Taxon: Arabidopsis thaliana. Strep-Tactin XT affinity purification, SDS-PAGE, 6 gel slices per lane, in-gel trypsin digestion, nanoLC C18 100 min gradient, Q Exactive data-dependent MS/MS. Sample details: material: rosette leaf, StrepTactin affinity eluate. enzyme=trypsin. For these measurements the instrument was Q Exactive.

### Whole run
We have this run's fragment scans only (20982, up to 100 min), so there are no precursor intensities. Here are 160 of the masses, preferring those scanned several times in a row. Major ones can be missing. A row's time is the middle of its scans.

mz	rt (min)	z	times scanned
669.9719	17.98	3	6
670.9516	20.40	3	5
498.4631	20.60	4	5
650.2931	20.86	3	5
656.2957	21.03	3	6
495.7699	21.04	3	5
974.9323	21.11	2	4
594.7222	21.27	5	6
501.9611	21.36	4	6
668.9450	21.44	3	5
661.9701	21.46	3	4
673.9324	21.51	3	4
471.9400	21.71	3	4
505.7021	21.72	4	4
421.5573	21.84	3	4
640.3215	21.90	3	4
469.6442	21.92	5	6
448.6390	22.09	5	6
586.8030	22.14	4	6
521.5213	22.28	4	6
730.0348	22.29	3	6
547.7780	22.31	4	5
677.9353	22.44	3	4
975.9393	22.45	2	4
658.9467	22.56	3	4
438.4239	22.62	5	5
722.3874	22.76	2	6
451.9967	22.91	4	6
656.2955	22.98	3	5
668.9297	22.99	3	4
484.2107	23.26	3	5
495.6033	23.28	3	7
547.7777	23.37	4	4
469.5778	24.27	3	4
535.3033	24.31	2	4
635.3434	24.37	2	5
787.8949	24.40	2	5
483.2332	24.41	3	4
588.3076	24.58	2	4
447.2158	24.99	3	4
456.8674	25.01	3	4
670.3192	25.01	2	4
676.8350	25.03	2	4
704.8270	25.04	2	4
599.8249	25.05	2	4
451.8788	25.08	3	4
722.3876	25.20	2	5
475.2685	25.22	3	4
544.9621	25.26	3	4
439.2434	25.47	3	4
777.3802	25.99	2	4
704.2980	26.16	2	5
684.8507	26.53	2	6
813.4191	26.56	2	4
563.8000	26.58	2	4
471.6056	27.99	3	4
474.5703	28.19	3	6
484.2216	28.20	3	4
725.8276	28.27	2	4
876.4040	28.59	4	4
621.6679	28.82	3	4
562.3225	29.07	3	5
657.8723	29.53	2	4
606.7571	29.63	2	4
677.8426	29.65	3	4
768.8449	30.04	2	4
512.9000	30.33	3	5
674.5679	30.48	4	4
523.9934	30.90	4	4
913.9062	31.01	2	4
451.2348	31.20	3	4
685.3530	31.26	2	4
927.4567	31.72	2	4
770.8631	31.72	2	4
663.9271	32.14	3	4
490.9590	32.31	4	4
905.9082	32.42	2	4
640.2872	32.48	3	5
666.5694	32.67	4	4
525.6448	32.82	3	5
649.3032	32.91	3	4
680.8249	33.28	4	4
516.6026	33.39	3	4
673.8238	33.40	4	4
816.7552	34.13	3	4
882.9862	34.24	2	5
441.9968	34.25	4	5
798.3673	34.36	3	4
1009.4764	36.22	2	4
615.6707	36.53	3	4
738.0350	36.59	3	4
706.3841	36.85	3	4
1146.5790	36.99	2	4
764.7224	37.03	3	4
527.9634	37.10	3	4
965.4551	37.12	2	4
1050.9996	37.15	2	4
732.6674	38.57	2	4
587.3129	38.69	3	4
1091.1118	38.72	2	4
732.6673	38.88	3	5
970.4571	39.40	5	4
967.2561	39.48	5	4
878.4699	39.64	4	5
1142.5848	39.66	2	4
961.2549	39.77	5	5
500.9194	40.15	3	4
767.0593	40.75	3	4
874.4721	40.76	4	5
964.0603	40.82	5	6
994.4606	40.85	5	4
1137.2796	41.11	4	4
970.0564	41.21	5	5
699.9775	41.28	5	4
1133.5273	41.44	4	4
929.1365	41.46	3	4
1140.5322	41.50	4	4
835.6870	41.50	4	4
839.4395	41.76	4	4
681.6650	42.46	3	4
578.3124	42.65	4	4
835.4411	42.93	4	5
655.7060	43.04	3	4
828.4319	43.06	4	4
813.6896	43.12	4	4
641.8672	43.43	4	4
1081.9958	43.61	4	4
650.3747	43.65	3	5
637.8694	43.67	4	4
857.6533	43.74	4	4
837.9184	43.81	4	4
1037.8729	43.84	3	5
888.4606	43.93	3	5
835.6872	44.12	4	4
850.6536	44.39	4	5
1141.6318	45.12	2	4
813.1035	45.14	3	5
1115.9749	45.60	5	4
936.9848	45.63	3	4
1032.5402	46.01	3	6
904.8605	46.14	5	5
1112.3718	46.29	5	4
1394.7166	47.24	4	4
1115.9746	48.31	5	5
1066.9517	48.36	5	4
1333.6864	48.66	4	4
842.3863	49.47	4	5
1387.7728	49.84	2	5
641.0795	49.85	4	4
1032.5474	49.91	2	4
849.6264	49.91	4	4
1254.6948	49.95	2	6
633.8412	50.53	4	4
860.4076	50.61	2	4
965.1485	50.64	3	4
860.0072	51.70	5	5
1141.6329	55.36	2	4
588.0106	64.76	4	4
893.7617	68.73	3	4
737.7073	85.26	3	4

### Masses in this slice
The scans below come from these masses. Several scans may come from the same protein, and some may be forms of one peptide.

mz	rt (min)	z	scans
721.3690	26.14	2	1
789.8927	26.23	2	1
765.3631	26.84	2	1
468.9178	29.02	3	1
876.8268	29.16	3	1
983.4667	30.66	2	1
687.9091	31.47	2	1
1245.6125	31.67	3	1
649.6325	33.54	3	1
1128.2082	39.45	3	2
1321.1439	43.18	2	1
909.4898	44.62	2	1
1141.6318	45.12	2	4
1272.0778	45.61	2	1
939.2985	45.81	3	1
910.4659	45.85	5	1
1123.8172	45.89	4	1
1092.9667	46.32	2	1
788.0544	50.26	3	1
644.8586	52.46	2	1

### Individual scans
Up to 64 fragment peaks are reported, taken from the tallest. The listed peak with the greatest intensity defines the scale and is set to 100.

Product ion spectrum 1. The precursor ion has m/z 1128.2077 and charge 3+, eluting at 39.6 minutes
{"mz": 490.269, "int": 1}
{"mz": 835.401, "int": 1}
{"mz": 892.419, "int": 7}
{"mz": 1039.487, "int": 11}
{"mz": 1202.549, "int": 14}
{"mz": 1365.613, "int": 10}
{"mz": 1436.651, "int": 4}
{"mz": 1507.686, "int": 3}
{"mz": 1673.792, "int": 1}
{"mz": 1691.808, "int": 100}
Candidate: SNFGLLYPYGHEELAIC(cam)EDIDQVRGVMEK, 60%
Protein: V-type proton ATPase subunit d1 (VHA-d1, Q9LJI5) (or a close relative), if the peptide is right
Interpreted peaks:
{"mz": 490.269, "int": 1} "?"
{"mz": 835.401, "int": 1} "?"
{"mz": 892.419, "int": 7} "?"
{"mz": 1039.487, "int": 11} "?"
{"mz": 1202.549, "int": 14} "?"
{"mz": 1365.613, "int": 10} "?"
{"mz": 1436.651, "int": 4} "?"
{"mz": 1507.686, "int": 3} "b13"
{"mz": 1673.792, "int": 1} "b15-H2O"
{"mz": 1691.808, "int": 100} "b15"

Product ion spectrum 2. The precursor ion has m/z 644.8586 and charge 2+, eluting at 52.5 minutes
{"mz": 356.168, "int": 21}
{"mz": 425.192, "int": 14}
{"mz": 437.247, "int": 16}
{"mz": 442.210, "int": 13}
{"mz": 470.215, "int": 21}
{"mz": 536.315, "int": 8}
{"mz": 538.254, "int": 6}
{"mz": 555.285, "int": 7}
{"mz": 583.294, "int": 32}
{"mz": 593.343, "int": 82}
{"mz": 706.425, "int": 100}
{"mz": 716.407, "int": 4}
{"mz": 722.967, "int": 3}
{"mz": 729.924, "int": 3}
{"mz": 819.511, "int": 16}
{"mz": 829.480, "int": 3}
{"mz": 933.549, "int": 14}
Candidate: (pyro)-QLMNILGVVYR, 99%
Protein: Alpha-glucan phosphorylase 2, cytosolic (PHS2, Q9SD76)
Interpreted peaks:
{"mz": 356.168, "int": 21} "b3"
{"mz": 425.192, "int": 14} "?"
{"mz": 437.247, "int": 16} "y3"
{"mz": 442.210, "int": 13} "a4"
{"mz": 470.215, "int": 21} "b4"
{"mz": 536.315, "int": 8} "y4"
{"mz": 538.254, "int": 6} "?"
{"mz": 555.285, "int": 7} "?"
{"mz": 583.294, "int": 32} "b5"
{"mz": 593.343, "int": 82} "y5"
{"mz": 706.425, "int": 100} "y6"
{"mz": 716.407, "int": 4} "?"
{"mz": 722.967, "int": 3} "?"
{"mz": 729.924, "int": 3} "?"
{"mz": 819.511, "int": 16} "y7"
{"mz": 829.480, "int": 3} "?"
{"mz": 933.549, "int": 14} "y8"

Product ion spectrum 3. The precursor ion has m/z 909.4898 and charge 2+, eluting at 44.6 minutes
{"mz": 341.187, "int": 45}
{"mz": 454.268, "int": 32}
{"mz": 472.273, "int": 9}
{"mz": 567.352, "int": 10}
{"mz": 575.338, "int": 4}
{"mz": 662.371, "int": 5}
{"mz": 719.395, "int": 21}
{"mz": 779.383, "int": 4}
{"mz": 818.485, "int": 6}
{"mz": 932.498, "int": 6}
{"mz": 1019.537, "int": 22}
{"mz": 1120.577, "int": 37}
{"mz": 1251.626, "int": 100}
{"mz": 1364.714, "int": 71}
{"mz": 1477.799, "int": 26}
Candidate: none found

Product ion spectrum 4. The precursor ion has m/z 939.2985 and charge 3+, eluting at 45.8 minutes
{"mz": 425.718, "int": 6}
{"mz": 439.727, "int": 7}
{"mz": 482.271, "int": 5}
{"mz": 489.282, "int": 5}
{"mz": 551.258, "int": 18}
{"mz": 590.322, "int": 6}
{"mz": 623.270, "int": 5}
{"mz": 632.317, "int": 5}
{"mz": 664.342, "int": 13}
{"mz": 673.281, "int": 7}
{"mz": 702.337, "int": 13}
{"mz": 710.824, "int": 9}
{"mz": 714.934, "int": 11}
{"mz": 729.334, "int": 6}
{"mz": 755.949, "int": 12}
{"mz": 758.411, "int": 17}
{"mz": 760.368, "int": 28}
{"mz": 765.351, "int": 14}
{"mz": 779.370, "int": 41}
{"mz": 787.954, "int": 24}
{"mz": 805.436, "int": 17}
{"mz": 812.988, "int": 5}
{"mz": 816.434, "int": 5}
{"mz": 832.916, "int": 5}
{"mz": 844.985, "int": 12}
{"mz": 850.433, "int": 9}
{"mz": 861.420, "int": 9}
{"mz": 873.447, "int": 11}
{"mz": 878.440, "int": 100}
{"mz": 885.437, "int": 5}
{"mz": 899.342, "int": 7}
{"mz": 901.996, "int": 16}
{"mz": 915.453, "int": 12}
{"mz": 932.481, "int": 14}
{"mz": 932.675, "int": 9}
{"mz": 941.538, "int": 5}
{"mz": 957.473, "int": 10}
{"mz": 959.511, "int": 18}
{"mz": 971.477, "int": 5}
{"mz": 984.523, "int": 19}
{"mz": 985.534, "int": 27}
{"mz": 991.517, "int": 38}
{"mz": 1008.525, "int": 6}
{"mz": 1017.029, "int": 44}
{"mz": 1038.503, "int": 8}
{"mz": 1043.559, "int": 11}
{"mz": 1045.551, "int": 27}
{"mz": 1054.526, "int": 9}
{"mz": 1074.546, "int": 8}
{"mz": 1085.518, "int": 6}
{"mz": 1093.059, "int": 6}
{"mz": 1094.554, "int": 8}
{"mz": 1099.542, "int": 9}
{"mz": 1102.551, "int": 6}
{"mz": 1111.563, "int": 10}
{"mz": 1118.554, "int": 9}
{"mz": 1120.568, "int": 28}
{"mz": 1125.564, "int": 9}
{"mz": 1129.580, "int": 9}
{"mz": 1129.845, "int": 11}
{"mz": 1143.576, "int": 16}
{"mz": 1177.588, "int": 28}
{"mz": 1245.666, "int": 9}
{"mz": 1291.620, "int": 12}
Candidate: unknown

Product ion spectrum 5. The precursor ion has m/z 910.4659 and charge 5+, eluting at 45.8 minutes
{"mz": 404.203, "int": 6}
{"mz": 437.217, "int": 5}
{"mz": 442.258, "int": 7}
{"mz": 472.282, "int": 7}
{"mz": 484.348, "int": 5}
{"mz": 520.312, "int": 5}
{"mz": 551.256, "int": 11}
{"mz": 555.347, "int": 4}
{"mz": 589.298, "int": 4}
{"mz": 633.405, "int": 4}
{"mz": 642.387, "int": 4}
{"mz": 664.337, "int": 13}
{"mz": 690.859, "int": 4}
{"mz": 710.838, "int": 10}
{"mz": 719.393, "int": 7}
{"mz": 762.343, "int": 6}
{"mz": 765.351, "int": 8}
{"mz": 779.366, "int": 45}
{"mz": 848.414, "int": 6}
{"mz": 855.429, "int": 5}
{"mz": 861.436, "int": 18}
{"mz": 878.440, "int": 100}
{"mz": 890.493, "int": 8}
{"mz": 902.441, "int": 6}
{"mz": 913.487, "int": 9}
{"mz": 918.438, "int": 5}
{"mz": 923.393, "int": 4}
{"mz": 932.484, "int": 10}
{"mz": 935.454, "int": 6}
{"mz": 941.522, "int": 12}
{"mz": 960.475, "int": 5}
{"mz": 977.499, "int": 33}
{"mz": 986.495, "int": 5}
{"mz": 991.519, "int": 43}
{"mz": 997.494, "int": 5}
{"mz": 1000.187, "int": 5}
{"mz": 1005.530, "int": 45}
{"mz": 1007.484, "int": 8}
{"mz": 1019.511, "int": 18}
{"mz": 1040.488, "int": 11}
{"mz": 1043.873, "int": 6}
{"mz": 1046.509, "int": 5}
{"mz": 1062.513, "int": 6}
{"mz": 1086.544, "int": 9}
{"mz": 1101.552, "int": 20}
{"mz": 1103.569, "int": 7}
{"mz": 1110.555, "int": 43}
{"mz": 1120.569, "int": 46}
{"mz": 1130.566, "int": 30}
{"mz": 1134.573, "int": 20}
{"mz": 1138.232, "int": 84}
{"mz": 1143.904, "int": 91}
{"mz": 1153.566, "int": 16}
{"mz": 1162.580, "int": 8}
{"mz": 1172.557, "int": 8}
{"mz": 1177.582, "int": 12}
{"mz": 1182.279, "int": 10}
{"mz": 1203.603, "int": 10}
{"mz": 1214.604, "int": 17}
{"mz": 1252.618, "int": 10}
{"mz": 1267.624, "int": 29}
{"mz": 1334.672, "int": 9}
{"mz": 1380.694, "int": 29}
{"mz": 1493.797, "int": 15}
Candidate: LGEHNIDVLEGNEQFINAAK(cam)IITHPNFNGNTLDNDIM(ox)LIK, 25%
Protein: Trypsin (P00761, Sus scrofa), a common contaminant, if the peptide is right
Interpreted peaks:
{"mz": 404.203, "int": 6} "?"
{"mz": 437.217, "int": 5} "b4"
{"mz": 442.258, "int": 7} "?"
{"mz": 472.282, "int": 7} "?"
{"mz": 484.348, "int": 5} "?"
{"mz": 520.312, "int": 5} "y4"
{"mz": 551.256, "int": 11} "b5"
{"mz": 555.347, "int": 4} "?"
{"mz": 589.298, "int": 4} "b11^2"
{"mz": 633.405, "int": 4} "y5"
{"mz": 642.387, "int": 4} "?"
{"mz": 664.337, "int": 13} "b6"
{"mz": 690.859, "int": 4} "?"
{"mz": 710.838, "int": 10} "b13^2"
{"mz": 719.393, "int": 7} "?"
{"mz": 762.343, "int": 6} "b7-NH3"
{"mz": 765.351, "int": 8} "?"
{"mz": 779.366, "int": 45} "b7"
{"mz": 848.414, "int": 6} "b15^2"
{"mz": 855.429, "int": 5} "?"
{"mz": 861.436, "int": 18} "?"
{"mz": 878.440, "int": 100} "b8"
{"mz": 890.493, "int": 8} "?"
{"mz": 902.441, "int": 6} "?"
{"mz": 913.487, "int": 9} "?"
{"mz": 918.438, "int": 5} "?"
{"mz": 923.393, "int": 4} "?"
{"mz": 932.484, "int": 10} "?"
{"mz": 935.454, "int": 6} "?"
{"mz": 941.522, "int": 12} "?"
{"mz": 960.475, "int": 5} "y8-NH3"
{"mz": 977.499, "int": 33} "y8"
{"mz": 986.495, "int": 5} "y17^2"
{"mz": 991.519, "int": 43} "b9"
{"mz": 997.494, "int": 5} "b18^2"
{"mz": 1000.187, "int": 5} "?"
{"mz": 1005.530, "int": 45} "?"
{"mz": 1007.484, "int": 8} "?"
{"mz": 1019.511, "int": 18} "?"
{"mz": 1040.488, "int": 11} "?"
{"mz": 1043.873, "int": 6} "?"
{"mz": 1046.509, "int": 5} "?"
{"mz": 1062.513, "int": 6} "?"
{"mz": 1086.544, "int": 9} "y28^3"
{"mz": 1101.552, "int": 20} "?"
{"mz": 1103.569, "int": 7} "?"
{"mz": 1110.555, "int": 43} "?"
{"mz": 1120.569, "int": 46} "b10"
{"mz": 1130.566, "int": 30} "?"
{"mz": 1134.573, "int": 20} "?"
{"mz": 1138.232, "int": 84} "?"
{"mz": 1143.904, "int": 91} "?"
{"mz": 1153.566, "int": 16} "b31^3"
{"mz": 1162.580, "int": 8} "?"
{"mz": 1172.557, "int": 8} "?"
{"mz": 1177.582, "int": 12} "b11"
{"mz": 1182.279, "int": 10} "?"
{"mz": 1203.603, "int": 10} "?"
{"mz": 1214.604, "int": 17} "?"
{"mz": 1252.618, "int": 10} "?"
{"mz": 1267.624, "int": 29} "b34^3"
{"mz": 1334.672, "int": 9} "?"
{"mz": 1380.694, "int": 29} "?"
{"mz": 1493.797, "int": 15} "?"

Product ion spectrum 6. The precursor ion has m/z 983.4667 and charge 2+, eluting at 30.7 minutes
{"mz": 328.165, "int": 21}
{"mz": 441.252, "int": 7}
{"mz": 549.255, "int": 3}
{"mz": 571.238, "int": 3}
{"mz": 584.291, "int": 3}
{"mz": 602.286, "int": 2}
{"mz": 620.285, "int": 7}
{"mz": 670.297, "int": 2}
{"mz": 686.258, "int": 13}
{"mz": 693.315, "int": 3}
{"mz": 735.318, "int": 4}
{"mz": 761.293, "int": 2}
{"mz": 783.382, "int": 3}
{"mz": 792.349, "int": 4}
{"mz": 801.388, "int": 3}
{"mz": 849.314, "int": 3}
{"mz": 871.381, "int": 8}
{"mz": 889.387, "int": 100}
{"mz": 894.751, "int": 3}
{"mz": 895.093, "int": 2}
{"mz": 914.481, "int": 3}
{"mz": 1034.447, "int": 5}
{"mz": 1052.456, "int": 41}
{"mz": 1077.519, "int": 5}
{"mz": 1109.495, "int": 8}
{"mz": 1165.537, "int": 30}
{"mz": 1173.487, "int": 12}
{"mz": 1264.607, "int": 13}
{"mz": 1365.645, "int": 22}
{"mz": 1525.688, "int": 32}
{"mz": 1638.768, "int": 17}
Candidate: AQQIC(cam)TVLYPGDATEN(deam)GK, 90%
Protein: Alpha-glucan phosphorylase 2, cytosolic (PHS2, Q9SD76)
Interpreted peaks:
{"mz": 328.165, "int": 21} "b3"
{"mz": 441.252, "int": 7} "b4"
{"mz": 549.255, "int": 3} "y5"
{"mz": 571.238, "int": 3} "int. PGDATE"
{"mz": 584.291, "int": 3} "?"
{"mz": 602.286, "int": 2} "y6-H2O"
{"mz": 620.285, "int": 7} "y6"
{"mz": 670.297, "int": 2} "?"
{"mz": 686.258, "int": 13} "?"
{"mz": 693.315, "int": 3} "?"
{"mz": 735.318, "int": 4} "y7"
{"mz": 761.293, "int": 2} "?"
{"mz": 783.382, "int": 3} "b7-H2O"
{"mz": 792.349, "int": 4} "y8"
{"mz": 801.388, "int": 3} "b7"
{"mz": 849.314, "int": 3} "?"
{"mz": 871.381, "int": 8} "y9-H2O"
{"mz": 889.387, "int": 100} "y9"
{"mz": 894.751, "int": 3} "?"
{"mz": 895.093, "int": 2} "?"
{"mz": 914.481, "int": 3} "b8"
{"mz": 1034.447, "int": 5} "y10-H2O"
{"mz": 1052.456, "int": 41} "y10"
{"mz": 1077.519, "int": 5} "b9"
{"mz": 1109.495, "int": 8} "?"
{"mz": 1165.537, "int": 30} "y11"
{"mz": 1173.487, "int": 12} "?"
{"mz": 1264.607, "int": 13} "y12"
{"mz": 1365.645, "int": 22} "y13"
{"mz": 1525.688, "int": 32} "y14"
{"mz": 1638.768, "int": 17} "y15"

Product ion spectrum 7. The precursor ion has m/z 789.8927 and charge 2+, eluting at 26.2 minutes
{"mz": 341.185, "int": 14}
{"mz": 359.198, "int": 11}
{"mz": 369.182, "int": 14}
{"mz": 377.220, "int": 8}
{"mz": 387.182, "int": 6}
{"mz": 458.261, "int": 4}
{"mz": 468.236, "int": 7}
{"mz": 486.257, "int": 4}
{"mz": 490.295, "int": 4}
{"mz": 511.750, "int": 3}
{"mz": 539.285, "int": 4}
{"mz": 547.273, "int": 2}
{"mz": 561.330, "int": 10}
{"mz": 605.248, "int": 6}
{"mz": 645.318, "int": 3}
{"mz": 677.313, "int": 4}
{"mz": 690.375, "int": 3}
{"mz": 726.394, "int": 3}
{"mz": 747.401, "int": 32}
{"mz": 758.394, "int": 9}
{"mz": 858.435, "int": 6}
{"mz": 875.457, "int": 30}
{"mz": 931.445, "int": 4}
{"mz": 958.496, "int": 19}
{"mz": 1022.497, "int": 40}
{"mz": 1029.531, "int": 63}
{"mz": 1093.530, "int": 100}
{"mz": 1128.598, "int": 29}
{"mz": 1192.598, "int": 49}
Candidate: EGSIVAM(ox)QGEALTTR, 99%
Protein: Maltase (AT9943_LOCUS18913, A0A7G2FDZ4)
Interpreted peaks:
{"mz": 341.185, "int": 14} "?"
{"mz": 359.198, "int": 11} "y3-H2O"
{"mz": 369.182, "int": 14} "b4-H2O"
{"mz": 377.220, "int": 8} "y3"
{"mz": 387.182, "int": 6} "b4"
{"mz": 458.261, "int": 4} "a5"
{"mz": 468.236, "int": 7} "?"
{"mz": 486.257, "int": 4} "b5"
{"mz": 490.295, "int": 4} "y4"
{"mz": 511.750, "int": 3} "y9^2"
{"mz": 539.285, "int": 4} "b6-H2O"
{"mz": 547.273, "int": 2} "y10^2"
{"mz": 561.330, "int": 10} "y5"
{"mz": 605.248, "int": 6} "?"
{"mz": 645.318, "int": 3} "?"
{"mz": 677.313, "int": 4} "?"
{"mz": 690.375, "int": 3} "y6"
{"mz": 726.394, "int": 3} "?"
{"mz": 747.401, "int": 32} "y7"
{"mz": 758.394, "int": 9} "?"
{"mz": 858.435, "int": 6} "y8-NH3"
{"mz": 875.457, "int": 30} "y8"
{"mz": 931.445, "int": 4} "?"
{"mz": 958.496, "int": 19} "y9-CH4SO"
{"mz": 1022.497, "int": 40} "y9"
{"mz": 1029.531, "int": 63} "y10-CH4SO"
{"mz": 1093.530, "int": 100} "y10"
{"mz": 1128.598, "int": 29} "y11-CH4SO"
{"mz": 1192.598, "int": 49} "y11"

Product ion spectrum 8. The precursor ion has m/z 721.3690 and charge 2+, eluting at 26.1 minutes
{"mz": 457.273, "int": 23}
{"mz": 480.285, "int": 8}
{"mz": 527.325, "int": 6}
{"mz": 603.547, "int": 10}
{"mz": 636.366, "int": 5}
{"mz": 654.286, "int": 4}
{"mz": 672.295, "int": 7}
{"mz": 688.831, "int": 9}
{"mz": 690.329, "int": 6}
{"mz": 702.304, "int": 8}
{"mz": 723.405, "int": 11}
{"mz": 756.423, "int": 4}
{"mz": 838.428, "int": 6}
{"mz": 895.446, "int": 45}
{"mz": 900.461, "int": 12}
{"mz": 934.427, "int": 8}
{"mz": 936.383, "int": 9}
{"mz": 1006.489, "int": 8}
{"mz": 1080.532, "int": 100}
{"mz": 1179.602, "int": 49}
Candidate: VYVGQGDSGVSFVK, 85%
Interpreted peaks:
{"mz": 457.273, "int": 23} "?"
{"mz": 480.285, "int": 8} "y4"
{"mz": 527.325, "int": 6} "?"
{"mz": 603.547, "int": 10} "?"
{"mz": 636.366, "int": 5} "y6"
{"mz": 654.286, "int": 4} "?"
{"mz": 672.295, "int": 7} "?"
{"mz": 688.831, "int": 9} "?"
{"mz": 690.329, "int": 6} "?"
{"mz": 702.304, "int": 8} "b7-NH3"
{"mz": 723.405, "int": 11} "y7"
{"mz": 756.423, "int": 4} "?"
{"mz": 838.428, "int": 6} "y8"
{"mz": 895.446, "int": 45} "y9"
{"mz": 900.461, "int": 12} "?"
{"mz": 934.427, "int": 8} "?"
{"mz": 936.383, "int": 9} "?"
{"mz": 1006.489, "int": 8} "y10-NH3"
{"mz": 1080.532, "int": 100} "y11"
{"mz": 1179.602, "int": 49} "y12"

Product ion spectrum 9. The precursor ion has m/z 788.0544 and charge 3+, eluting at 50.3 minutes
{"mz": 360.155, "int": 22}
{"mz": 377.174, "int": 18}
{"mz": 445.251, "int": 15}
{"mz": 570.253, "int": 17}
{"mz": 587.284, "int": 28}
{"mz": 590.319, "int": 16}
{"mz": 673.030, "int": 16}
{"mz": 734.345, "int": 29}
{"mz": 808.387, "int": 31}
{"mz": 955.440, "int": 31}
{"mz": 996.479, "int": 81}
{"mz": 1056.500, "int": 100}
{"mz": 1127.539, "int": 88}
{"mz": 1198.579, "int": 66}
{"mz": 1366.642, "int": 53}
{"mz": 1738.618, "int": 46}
Candidate: VYFPDFLNPAAATFW(diox)SNEIK, 40%
Protein: Maltase (AT9943_LOCUS18913, A0A7G2FDZ4), if the peptide is right
Interpreted peaks:
{"mz": 360.155, "int": 22} "int. FPD"
{"mz": 377.174, "int": 18} "?"
{"mz": 445.251, "int": 15} "?"
{"mz": 570.253, "int": 17} "?"
{"mz": 587.284, "int": 28} "int. PDFLN"
{"mz": 590.319, "int": 16} "y5"
{"mz": 673.030, "int": 16} "?"
{"mz": 734.345, "int": 29} "?"
{"mz": 808.387, "int": 31} "y6"
{"mz": 955.440, "int": 31} "y7"
{"mz": 996.479, "int": 81} "b8"
{"mz": 1056.500, "int": 100} "y8"
{"mz": 1127.539, "int": 88} "y9"
{"mz": 1198.579, "int": 66} "y10"
{"mz": 1366.642, "int": 53} "y12"
{"mz": 1738.618, "int": 46} "?"

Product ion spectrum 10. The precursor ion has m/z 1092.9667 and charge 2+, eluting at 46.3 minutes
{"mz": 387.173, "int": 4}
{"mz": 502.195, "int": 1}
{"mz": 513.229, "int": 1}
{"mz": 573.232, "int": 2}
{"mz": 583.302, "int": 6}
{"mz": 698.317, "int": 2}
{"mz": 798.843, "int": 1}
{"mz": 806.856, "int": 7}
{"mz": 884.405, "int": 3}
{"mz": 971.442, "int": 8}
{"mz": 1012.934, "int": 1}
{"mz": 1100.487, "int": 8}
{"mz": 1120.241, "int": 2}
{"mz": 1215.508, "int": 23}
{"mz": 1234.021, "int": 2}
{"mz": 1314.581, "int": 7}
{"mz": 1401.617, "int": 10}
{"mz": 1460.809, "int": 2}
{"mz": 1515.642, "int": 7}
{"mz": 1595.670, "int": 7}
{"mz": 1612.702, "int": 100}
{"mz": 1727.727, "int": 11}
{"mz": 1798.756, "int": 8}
Candidate: AWEADPNSVDESWDNFFR, 99%
Protein: 2-oxoglutarate dehydrogenase, mitochondrial (At3g55410, F4IWV2)
Interpreted peaks:
{"mz": 387.173, "int": 4} "b3"
{"mz": 502.195, "int": 1} "int. WEAD"
{"mz": 513.229, "int": 1} "int. PNSVD"
{"mz": 573.232, "int": 2} "b5"
{"mz": 583.302, "int": 6} "y4"
{"mz": 698.317, "int": 2} "y5"
{"mz": 798.843, "int": 1} "?"
{"mz": 806.856, "int": 7} "y13^2"
{"mz": 884.405, "int": 3} "y6"
{"mz": 971.442, "int": 8} "y7"
{"mz": 1012.934, "int": 1} "?"
{"mz": 1100.487, "int": 8} "y8"
{"mz": 1120.241, "int": 2} "?"
{"mz": 1215.508, "int": 23} "y9"
{"mz": 1234.021, "int": 2} "?"
{"mz": 1314.581, "int": 7} "y10"
{"mz": 1401.617, "int": 10} "y11"
{"mz": 1460.809, "int": 2} "?"
{"mz": 1515.642, "int": 7} "y12"
{"mz": 1595.670, "int": 7} "y13-NH3"
{"mz": 1612.702, "int": 100} "y13"
{"mz": 1727.727, "int": 11} "y14"
{"mz": 1798.756, "int": 8} "y15"

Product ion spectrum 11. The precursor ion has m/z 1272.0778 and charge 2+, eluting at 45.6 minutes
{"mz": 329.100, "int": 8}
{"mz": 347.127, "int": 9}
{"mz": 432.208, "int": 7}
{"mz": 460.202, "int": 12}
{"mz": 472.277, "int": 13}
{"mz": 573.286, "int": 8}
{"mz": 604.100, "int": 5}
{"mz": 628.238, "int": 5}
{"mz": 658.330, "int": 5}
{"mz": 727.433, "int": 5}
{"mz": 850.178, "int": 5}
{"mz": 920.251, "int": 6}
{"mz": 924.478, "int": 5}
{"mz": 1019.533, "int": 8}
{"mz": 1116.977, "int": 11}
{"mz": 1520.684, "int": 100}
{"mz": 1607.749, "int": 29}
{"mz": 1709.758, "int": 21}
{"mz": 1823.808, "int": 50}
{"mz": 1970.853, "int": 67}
Candidate: SSGDILFDTSPDSSDSNTYFIFK, 90%
Protein: Maltase (AT9943_LOCUS18913, A0A7G2FDZ4)
Interpreted peaks:
{"mz": 329.100, "int": 8} "?"
{"mz": 347.127, "int": 9} "?"
{"mz": 432.208, "int": 7} "a5"
{"mz": 460.202, "int": 12} "b5"
{"mz": 472.277, "int": 13} "?"
{"mz": 573.286, "int": 8} "b6"
{"mz": 604.100, "int": 5} "?"
{"mz": 628.238, "int": 5} "?"
{"mz": 658.330, "int": 5} "?"
{"mz": 727.433, "int": 5} "?"
{"mz": 850.178, "int": 5} "?"
{"mz": 920.251, "int": 6} "?"
{"mz": 924.478, "int": 5} "?"
{"mz": 1019.533, "int": 8} "y8"
{"mz": 1116.977, "int": 11} "?"
{"mz": 1520.684, "int": 100} "y13"
{"mz": 1607.749, "int": 29} "?"
{"mz": 1709.758, "int": 21} "?"
{"mz": 1823.808, "int": 50} "y16"
{"mz": 1970.853, "int": 67} "y17"

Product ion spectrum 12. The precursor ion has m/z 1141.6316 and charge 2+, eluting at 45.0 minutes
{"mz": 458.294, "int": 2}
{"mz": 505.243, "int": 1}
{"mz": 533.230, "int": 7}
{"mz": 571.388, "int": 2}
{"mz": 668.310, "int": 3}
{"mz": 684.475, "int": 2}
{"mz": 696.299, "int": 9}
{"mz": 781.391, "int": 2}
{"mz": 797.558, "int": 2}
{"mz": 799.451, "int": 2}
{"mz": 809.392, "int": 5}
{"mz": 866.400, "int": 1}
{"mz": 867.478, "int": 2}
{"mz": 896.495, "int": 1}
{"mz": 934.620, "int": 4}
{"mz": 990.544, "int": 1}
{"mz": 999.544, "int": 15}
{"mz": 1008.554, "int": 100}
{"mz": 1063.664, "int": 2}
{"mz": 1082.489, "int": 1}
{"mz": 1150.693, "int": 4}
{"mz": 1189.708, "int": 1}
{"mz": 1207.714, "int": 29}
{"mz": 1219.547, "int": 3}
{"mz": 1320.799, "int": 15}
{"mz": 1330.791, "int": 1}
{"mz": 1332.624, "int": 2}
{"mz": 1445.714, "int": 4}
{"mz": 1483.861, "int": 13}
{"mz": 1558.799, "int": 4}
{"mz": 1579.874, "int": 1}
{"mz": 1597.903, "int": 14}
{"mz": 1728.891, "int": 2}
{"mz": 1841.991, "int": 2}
Candidate: M(ox)ASLAGAIYGLMLRVLPAYVR picked at isotope +1, 55% / MASLAGAIYGLM(ox)LRVLPAYVR picked at isotope +1, 5%
Protein: E3 ubiquitin-protein ligase listerin (MCK7.28, A0A1P8BEG9), if the peptide is right
Interpreted peaks, assuming the first:
{"mz": 458.294, "int": 2} "?"
{"mz": 505.243, "int": 1} "?"
{"mz": 533.230, "int": 7} "?"
{"mz": 571.388, "int": 2} "?"
{"mz": 668.310, "int": 3} "?"
{"mz": 684.475, "int": 2} "?"
{"mz": 696.299, "int": 9} "?"
{"mz": 781.391, "int": 2} "?"
{"mz": 797.558, "int": 2} "?"
{"mz": 799.451, "int": 2} "?"
{"mz": 809.392, "int": 5} "?"
{"mz": 866.400, "int": 1} "?"
{"mz": 867.478, "int": 2} "?"
{"mz": 896.495, "int": 1} "?"
{"mz": 934.620, "int": 4} "?"
{"mz": 990.544, "int": 1} "?"
{"mz": 999.544, "int": 15} "?"
{"mz": 1008.554, "int": 100} "?"
{"mz": 1063.664, "int": 2} "?"
{"mz": 1082.489, "int": 1} "?"
{"mz": 1150.693, "int": 4} "?"
{"mz": 1189.708, "int": 1} "?"
{"mz": 1207.714, "int": 29} "?"
{"mz": 1219.547, "int": 3} "?"
{"mz": 1320.799, "int": 15} "?"
{"mz": 1330.791, "int": 1} "y11"
{"mz": 1332.624, "int": 2} "?"
{"mz": 1445.714, "int": 4} "?"
{"mz": 1483.861, "int": 13} "?"
{"mz": 1558.799, "int": 4} "?"
{"mz": 1579.874, "int": 1} "?"
{"mz": 1597.903, "int": 14} "?"
{"mz": 1728.891, "int": 2} "?"
{"mz": 1841.991, "int": 2} "?"

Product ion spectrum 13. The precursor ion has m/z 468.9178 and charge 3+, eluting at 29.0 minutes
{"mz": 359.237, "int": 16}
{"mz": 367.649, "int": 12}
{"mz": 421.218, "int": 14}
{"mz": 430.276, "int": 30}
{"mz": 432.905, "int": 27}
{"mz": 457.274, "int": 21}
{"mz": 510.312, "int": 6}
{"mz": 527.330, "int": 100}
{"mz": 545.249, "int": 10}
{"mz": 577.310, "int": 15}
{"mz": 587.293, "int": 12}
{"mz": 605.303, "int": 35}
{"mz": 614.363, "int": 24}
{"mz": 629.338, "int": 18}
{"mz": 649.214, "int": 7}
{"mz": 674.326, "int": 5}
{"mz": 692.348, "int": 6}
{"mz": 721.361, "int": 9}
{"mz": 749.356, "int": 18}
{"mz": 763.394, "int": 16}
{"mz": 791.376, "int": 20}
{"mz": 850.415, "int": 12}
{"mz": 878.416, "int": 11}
Candidate: TRYPSWSPAAIR, 99%
Protein: Subtilisin-like protease SBT5.3 (AIR3, Q9ZSP5)
Interpreted peaks:
{"mz": 359.237, "int": 16} "y3"
{"mz": 367.649, "int": 12} "?"
{"mz": 421.218, "int": 14} "b3"
{"mz": 430.276, "int": 30} "y4"
{"mz": 432.905, "int": 27} "?"
{"mz": 457.274, "int": 21} "?"
{"mz": 510.312, "int": 6} "?"
{"mz": 527.330, "int": 100} "y5"
{"mz": 545.249, "int": 10} "?"
{"mz": 577.310, "int": 15} "a5"
{"mz": 587.293, "int": 12} "b5-H2O"
{"mz": 605.303, "int": 35} "b5"
{"mz": 614.363, "int": 24} "y6"
{"mz": 629.338, "int": 18} "?"
{"mz": 649.214, "int": 7} "?"
{"mz": 674.326, "int": 5} "?"
{"mz": 692.348, "int": 6} "?"
{"mz": 721.361, "int": 9} "?"
{"mz": 749.356, "int": 18} "?"
{"mz": 763.394, "int": 16} "?"
{"mz": 791.376, "int": 20} "b6"
{"mz": 850.415, "int": 12} "a7"
{"mz": 878.416, "int": 11} "b7"

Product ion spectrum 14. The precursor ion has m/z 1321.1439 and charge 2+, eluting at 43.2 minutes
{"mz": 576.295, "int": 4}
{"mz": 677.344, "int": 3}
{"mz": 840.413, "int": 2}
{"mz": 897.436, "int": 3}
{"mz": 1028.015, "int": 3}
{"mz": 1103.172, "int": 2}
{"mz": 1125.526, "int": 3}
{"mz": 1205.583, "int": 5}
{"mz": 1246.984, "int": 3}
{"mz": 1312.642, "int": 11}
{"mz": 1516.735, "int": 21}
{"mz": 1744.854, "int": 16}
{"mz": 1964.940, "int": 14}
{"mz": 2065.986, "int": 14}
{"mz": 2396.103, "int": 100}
Candidate: (pyro)-QIFSEFSGGIRPVDEVGYTGTGDVK, 90%
Protein: 2-oxoglutarate dehydrogenase, mitochondrial (At3g55410, F4IWV2)
Interpreted peaks:
{"mz": 576.295, "int": 4} "y6"
{"mz": 677.344, "int": 3} "y7"
{"mz": 840.413, "int": 2} "y8"
{"mz": 897.436, "int": 3} "y9"
{"mz": 1028.015, "int": 3} "?"
{"mz": 1103.172, "int": 2} "?"
{"mz": 1125.526, "int": 3} "y11"
{"mz": 1205.583, "int": 5} "b11"
{"mz": 1246.984, "int": 3} "?"
{"mz": 1312.642, "int": 11} "precursor-NH3^2"
{"mz": 1516.735, "int": 21} "b14"
{"mz": 1744.854, "int": 16} "b16"
{"mz": 1964.940, "int": 14} "b18"
{"mz": 2065.986, "int": 14} "b19"
{"mz": 2396.103, "int": 100} "b23"

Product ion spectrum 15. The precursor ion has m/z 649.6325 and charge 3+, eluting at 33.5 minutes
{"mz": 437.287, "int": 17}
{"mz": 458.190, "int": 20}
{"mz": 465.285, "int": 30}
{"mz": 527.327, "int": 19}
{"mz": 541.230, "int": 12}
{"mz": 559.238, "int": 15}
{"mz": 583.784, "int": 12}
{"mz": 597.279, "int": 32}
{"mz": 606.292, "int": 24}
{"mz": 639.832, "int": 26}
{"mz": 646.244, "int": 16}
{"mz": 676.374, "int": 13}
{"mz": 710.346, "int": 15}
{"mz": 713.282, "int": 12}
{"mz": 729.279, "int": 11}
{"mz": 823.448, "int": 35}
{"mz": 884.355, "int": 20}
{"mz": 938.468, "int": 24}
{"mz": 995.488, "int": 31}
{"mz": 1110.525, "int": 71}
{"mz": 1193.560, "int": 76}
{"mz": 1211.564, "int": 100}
Candidate: unidentified

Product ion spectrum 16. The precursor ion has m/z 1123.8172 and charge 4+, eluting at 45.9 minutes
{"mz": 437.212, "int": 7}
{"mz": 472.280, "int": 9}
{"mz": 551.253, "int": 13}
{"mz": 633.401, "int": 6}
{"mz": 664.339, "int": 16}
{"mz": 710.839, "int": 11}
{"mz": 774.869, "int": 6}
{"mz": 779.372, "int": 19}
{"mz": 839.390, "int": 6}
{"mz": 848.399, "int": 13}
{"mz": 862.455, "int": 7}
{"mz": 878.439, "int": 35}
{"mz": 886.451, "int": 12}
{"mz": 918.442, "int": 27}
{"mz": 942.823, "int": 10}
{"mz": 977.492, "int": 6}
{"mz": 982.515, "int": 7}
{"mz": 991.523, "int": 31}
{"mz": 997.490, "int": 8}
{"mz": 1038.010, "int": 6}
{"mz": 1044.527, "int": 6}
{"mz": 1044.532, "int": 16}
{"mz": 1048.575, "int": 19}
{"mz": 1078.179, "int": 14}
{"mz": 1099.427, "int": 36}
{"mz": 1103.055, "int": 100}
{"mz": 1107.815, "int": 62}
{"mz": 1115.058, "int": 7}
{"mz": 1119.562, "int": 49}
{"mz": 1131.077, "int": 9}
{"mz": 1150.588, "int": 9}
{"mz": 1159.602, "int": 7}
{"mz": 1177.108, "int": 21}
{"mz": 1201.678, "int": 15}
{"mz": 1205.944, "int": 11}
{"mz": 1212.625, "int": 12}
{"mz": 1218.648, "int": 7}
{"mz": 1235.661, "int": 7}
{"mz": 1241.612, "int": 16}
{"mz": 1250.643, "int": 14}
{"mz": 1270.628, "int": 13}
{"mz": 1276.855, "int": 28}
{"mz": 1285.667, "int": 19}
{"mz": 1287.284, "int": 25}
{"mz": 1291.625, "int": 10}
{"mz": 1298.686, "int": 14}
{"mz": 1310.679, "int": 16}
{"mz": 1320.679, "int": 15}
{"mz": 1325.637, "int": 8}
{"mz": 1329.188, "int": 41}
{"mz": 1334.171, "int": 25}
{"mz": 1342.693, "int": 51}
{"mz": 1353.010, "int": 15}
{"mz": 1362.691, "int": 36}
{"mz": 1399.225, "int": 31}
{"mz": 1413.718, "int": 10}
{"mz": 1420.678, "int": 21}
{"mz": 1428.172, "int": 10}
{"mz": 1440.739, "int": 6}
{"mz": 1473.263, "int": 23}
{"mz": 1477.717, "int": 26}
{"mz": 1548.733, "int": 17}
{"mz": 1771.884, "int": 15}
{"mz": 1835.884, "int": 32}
Candidate: LGEHNIDVLEGNEQFINAAKIITHPNFN(deam)GNTLDNDIM(ox)LIK, 98%
Protein: Trypsin (P00761, Sus scrofa), a common contaminant
Interpreted peaks:
{"mz": 437.212, "int": 7} "b4"
{"mz": 472.280, "int": 9} "?"
{"mz": 551.253, "int": 13} "b5"
{"mz": 633.401, "int": 6} "y5"
{"mz": 664.339, "int": 16} "b6"
{"mz": 710.839, "int": 11} "b13^2"
{"mz": 774.869, "int": 6} "b14^2"
{"mz": 779.372, "int": 19} "b7"
{"mz": 839.390, "int": 6} "b15-H2O^2"
{"mz": 848.399, "int": 13} "b15^2"
{"mz": 862.455, "int": 7} "y7"
{"mz": 878.439, "int": 35} "b8"
{"mz": 886.451, "int": 12} "b24^3"
{"mz": 918.442, "int": 27} "y16^2"
{"mz": 942.823, "int": 10} "?"
{"mz": 977.492, "int": 6} "y8"
{"mz": 982.515, "int": 7} "?"
{"mz": 991.523, "int": 31} "b9"
{"mz": 997.490, "int": 8} "b18^2"
{"mz": 1038.010, "int": 6} "?"
{"mz": 1044.527, "int": 6} "?"
{"mz": 1044.532, "int": 16} "?"
{"mz": 1048.575, "int": 19} "?"
{"mz": 1078.179, "int": 14} "?"
{"mz": 1099.427, "int": 36} "?"
{"mz": 1103.055, "int": 100} "?"
{"mz": 1107.815, "int": 62} "precursor-CH4SO^4"
{"mz": 1115.058, "int": 7} "?"
{"mz": 1119.562, "int": 49} "precursor-NH3^4"
{"mz": 1131.077, "int": 9} "?"
{"mz": 1150.588, "int": 9} "y20^2"
{"mz": 1159.602, "int": 7} "?"
{"mz": 1177.108, "int": 21} "?"
{"mz": 1201.678, "int": 15} "?"
{"mz": 1205.944, "int": 11} "?"
{"mz": 1212.625, "int": 12} "?"
{"mz": 1218.648, "int": 7} "?"
{"mz": 1235.661, "int": 7} "?"
{"mz": 1241.612, "int": 16} "y22-NH3^2"
{"mz": 1250.643, "int": 14} "?"
{"mz": 1270.628, "int": 13} "?"
{"mz": 1276.855, "int": 28} "?"
{"mz": 1285.667, "int": 19} "y23^2"
{"mz": 1287.284, "int": 25} "b35^3"
{"mz": 1291.625, "int": 10} "b12"
{"mz": 1298.686, "int": 14} "y12-CH4SO"
{"mz": 1310.679, "int": 16} "?"
{"mz": 1320.679, "int": 15} "b24-NH3^2"
{"mz": 1325.637, "int": 8} "?"
{"mz": 1329.188, "int": 41} "b24^2"
{"mz": 1334.171, "int": 25} "y24-NH3^2"
{"mz": 1342.693, "int": 51} "y24^2"
{"mz": 1353.010, "int": 15} "?"
{"mz": 1362.691, "int": 36} "y12"
{"mz": 1399.225, "int": 31} "y25^2"
{"mz": 1413.718, "int": 10} "y13-CH4SO"
{"mz": 1420.678, "int": 21} "b13"
{"mz": 1428.172, "int": 10} "?"
{"mz": 1440.739, "int": 6} "?"
{"mz": 1473.263, "int": 23} "?"
{"mz": 1477.717, "int": 26} "y13"
{"mz": 1548.733, "int": 17} "b14"
{"mz": 1771.884, "int": 15} "y16-CH4SO"
{"mz": 1835.884, "int": 32} "y16"

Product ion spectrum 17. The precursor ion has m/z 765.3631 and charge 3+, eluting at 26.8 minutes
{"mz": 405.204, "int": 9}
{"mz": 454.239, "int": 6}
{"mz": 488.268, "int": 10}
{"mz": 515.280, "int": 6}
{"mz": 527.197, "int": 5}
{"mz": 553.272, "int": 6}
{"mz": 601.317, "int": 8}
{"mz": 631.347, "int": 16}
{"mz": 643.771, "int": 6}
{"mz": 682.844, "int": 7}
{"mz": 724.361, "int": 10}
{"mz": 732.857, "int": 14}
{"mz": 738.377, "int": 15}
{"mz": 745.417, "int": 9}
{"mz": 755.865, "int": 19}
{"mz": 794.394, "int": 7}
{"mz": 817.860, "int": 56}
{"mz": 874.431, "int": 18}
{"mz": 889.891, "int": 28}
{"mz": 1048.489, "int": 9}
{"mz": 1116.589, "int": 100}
Candidate: TVTNVGSPTC(cam)EYM(ox)VHVEEPK picked at isotope +1, 55%
Protein: Subtilisin-like protease SBT1.1 (SBTI1.1, Q84WS0), if the peptide is right
Interpreted peaks:
{"mz": 405.204, "int": 9} "?"
{"mz": 454.239, "int": 6} "?"
{"mz": 488.268, "int": 10} "?"
{"mz": 515.280, "int": 6} "b5"
{"mz": 527.197, "int": 5} "?"
{"mz": 553.272, "int": 6} "?"
{"mz": 601.317, "int": 8} "y5"
{"mz": 631.347, "int": 16} "?"
{"mz": 643.771, "int": 6} "?"
{"mz": 682.844, "int": 7} "?"
{"mz": 724.361, "int": 10} "?"
{"mz": 732.857, "int": 14} "?"
{"mz": 738.377, "int": 15} "y6"
{"mz": 745.417, "int": 9} "?"
{"mz": 755.865, "int": 19} "?"
{"mz": 794.394, "int": 7} "?"
{"mz": 817.860, "int": 56} "y13^2"
{"mz": 874.431, "int": 18} "?"
{"mz": 889.891, "int": 28} "y15^2"
{"mz": 1048.489, "int": 9} "?"
{"mz": 1116.589, "int": 100} "?"

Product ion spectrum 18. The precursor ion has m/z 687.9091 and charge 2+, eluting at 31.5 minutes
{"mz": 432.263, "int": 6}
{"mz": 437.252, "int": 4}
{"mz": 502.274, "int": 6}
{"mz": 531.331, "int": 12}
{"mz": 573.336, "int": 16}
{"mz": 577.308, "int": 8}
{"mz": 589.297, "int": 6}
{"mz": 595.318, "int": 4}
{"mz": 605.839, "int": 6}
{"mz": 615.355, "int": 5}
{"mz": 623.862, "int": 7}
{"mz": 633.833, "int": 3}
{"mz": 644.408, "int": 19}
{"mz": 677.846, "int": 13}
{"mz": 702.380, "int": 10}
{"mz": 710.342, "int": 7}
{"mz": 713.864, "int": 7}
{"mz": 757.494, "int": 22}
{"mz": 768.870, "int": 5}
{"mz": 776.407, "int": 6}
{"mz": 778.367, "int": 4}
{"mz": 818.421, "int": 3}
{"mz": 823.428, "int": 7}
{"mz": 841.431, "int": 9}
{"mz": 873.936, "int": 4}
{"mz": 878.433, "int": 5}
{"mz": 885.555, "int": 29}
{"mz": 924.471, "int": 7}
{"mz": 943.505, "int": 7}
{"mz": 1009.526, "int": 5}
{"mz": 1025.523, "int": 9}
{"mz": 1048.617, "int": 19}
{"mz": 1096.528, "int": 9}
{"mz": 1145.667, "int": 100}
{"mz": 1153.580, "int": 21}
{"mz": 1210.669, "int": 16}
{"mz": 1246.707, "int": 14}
Candidate: KTPYQLLVVASR, 99%
Protein: Maltase (AT9943_LOCUS18913, A0A7G2FDZ4)
Interpreted peaks:
{"mz": 432.263, "int": 6} "y4"
{"mz": 437.252, "int": 4} "?"
{"mz": 502.274, "int": 6} "?"
{"mz": 531.331, "int": 12} "y5"
{"mz": 573.336, "int": 16} "y10^2"
{"mz": 577.308, "int": 8} "?"
{"mz": 589.297, "int": 6} "?"
{"mz": 595.318, "int": 4} "?"
{"mz": 605.839, "int": 6} "?"
{"mz": 615.355, "int": 5} "y11-NH3^2"
{"mz": 623.862, "int": 7} "y11^2"
{"mz": 633.833, "int": 3} "?"
{"mz": 644.408, "int": 19} "y6"
{"mz": 677.846, "int": 13} "?"
{"mz": 702.380, "int": 10} "?"
{"mz": 710.342, "int": 7} "?"
{"mz": 713.864, "int": 7} "?"
{"mz": 757.494, "int": 22} "y7"
{"mz": 768.870, "int": 5} "?"
{"mz": 776.407, "int": 6} "?"
{"mz": 778.367, "int": 4} "?"
{"mz": 818.421, "int": 3} "?"
{"mz": 823.428, "int": 7} "?"
{"mz": 841.431, "int": 9} "?"
{"mz": 873.936, "int": 4} "?"
{"mz": 878.433, "int": 5} "?"
{"mz": 885.555, "int": 29} "y8"
{"mz": 924.471, "int": 7} "?"
{"mz": 943.505, "int": 7} "?"
{"mz": 1009.526, "int": 5} "?"
{"mz": 1025.523, "int": 9} "?"
{"mz": 1048.617, "int": 19} "y9"
{"mz": 1096.528, "int": 9} "?"
{"mz": 1145.667, "int": 100} "y10"
{"mz": 1153.580, "int": 21} "?"
{"mz": 1210.669, "int": 16} "?"
{"mz": 1246.707, "int": 14} "y11"

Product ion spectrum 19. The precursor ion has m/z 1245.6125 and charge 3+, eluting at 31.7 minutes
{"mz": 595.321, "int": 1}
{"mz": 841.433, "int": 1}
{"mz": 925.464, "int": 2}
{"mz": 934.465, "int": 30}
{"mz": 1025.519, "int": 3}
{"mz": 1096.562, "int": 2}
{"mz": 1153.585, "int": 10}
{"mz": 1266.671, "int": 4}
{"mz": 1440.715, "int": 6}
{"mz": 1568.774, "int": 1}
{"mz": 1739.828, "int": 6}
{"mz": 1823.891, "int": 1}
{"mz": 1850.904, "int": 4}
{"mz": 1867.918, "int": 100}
Candidate: LVDGTLIDAISFESSFTANPESDDGIISAAVDHVTK, 60%
Protein: 40S ribosomal protein S27 (At5g47940, Q9FGV5), if the peptide is right
Interpreted peaks:
{"mz": 595.321, "int": 1} "?"
{"mz": 841.433, "int": 1} "?"
{"mz": 925.464, "int": 2} "y18-H2O^2"
{"mz": 934.465, "int": 30} "y18^2"
{"mz": 1025.519, "int": 3} "?"
{"mz": 1096.562, "int": 2} "?"
{"mz": 1153.585, "int": 10} "?"
{"mz": 1266.671, "int": 4} "?"
{"mz": 1440.715, "int": 6} "y14"
{"mz": 1568.774, "int": 1} "y30^2"
{"mz": 1739.828, "int": 6} "?"
{"mz": 1823.891, "int": 1} "?"
{"mz": 1850.904, "int": 4} "y18-NH3"
{"mz": 1867.918, "int": 100} "b18"

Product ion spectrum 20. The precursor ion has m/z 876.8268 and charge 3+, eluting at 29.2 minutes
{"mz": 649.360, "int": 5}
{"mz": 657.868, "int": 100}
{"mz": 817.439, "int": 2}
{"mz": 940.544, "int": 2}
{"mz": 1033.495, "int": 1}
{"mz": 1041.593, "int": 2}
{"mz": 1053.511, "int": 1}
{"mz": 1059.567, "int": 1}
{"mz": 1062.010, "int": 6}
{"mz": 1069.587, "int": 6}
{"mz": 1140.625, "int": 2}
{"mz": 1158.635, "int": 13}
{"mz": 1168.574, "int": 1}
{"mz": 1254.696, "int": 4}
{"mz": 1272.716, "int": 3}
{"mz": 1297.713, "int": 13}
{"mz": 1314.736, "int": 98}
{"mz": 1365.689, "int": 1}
Candidate: no reliable match

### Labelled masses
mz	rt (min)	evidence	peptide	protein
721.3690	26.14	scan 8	VYVGQGDSGVSFVK	-
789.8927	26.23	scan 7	EGSIVAM(ox)QGEALTTR	Maltase (A0A7G2FDZ4)
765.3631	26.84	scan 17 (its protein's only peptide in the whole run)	TVTNVGSPTC(cam)EYM(ox)VHVEEPK picked at isotope +1 (uncertain)	SBTI1.1, if the peptide is right (rests on one peptide)
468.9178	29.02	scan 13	TRYPSWSPAAIR	AIR3
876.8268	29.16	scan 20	unlabelled	-
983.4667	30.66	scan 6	AQQIC(cam)TVLYPGDATEN(deam)GK	PHS2
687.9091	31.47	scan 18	KTPYQLLVVASR	Maltase (A0A7G2FDZ4)
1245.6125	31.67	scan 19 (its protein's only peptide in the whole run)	LVDGTLIDAISFESSFTANPESDDGIISAAVDHVTK (uncertain)	40S ribosomal protein S27 (Q9FGV5), if the peptide is right (rests on one peptide)
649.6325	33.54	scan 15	unlabelled	-
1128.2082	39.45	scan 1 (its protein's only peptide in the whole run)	SNFGLLYPYGHEELAIC(cam)EDIDQVRGVMEK (uncertain)	VHA-d1 (or a close relative), if the peptide is right (rests on one peptide)
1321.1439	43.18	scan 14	(pyro)-QIFSEFSGGIRPVDEVGYTGTGDVK	2-oxoglutarate dehydrogenase, mitochondrial (F4IWV2)
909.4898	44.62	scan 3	unlabelled	-
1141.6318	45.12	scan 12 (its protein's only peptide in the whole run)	M(ox)ASLAGAIYGLMLRVLPAYVR picked at isotope +1 (uncertain)	MCK7.28, if the peptide is right (rests on one peptide)
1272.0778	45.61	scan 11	SSGDILFDTSPDSSDSNTYFIFK	Maltase (A0A7G2FDZ4)
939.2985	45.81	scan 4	unlabelled	-
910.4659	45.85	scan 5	LGEHNIDVLEGNEQFINAAK(cam)IITHPNFNGNTLDNDIM(ox)LIK (only a guess)	Trypsin (P00761) of Sus scrofa, a contaminant, if the peptide is right
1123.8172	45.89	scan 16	LGEHNIDVLEGNEQFINAAKIITHPNFN(deam)GNTLDNDIM(ox)LIK	Trypsin (P00761) of Sus scrofa, a contaminant
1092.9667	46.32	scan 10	AWEADPNSVDESWDNFFR	2-oxoglutarate dehydrogenase, mitochondrial (F4IWV2)
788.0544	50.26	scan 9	VYFPDFLNPAAATFW(diox)SNEIK (only a guess)	Maltase (A0A7G2FDZ4), if the peptide is right
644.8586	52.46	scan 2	(pyro)-QLMNILGVVYR	PHS2

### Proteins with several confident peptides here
- Scans 2 and 6: 2 peptides of Alpha-glucan phosphorylase 2, cytosolic (PHS2, Q9SD76). These scans cover residues 277-294 and 580-590 of its 841 residues.
- Scans 7, 11 and 18: 3 peptides of Maltase (AT9943_LOCUS18913, A0A7G2FDZ4). These scans cover residues 577-599, 1168-1182 and 1186-1197 of its 1324 residues. Scan 9 may belong here too.
- Scans 10 and 14: 2 peptides of 2-oxoglutarate dehydrogenase, mitochondrial (At3g55410, F4IWV2). These scans cover residues 81-98 and 313-337 of its 1017 residues.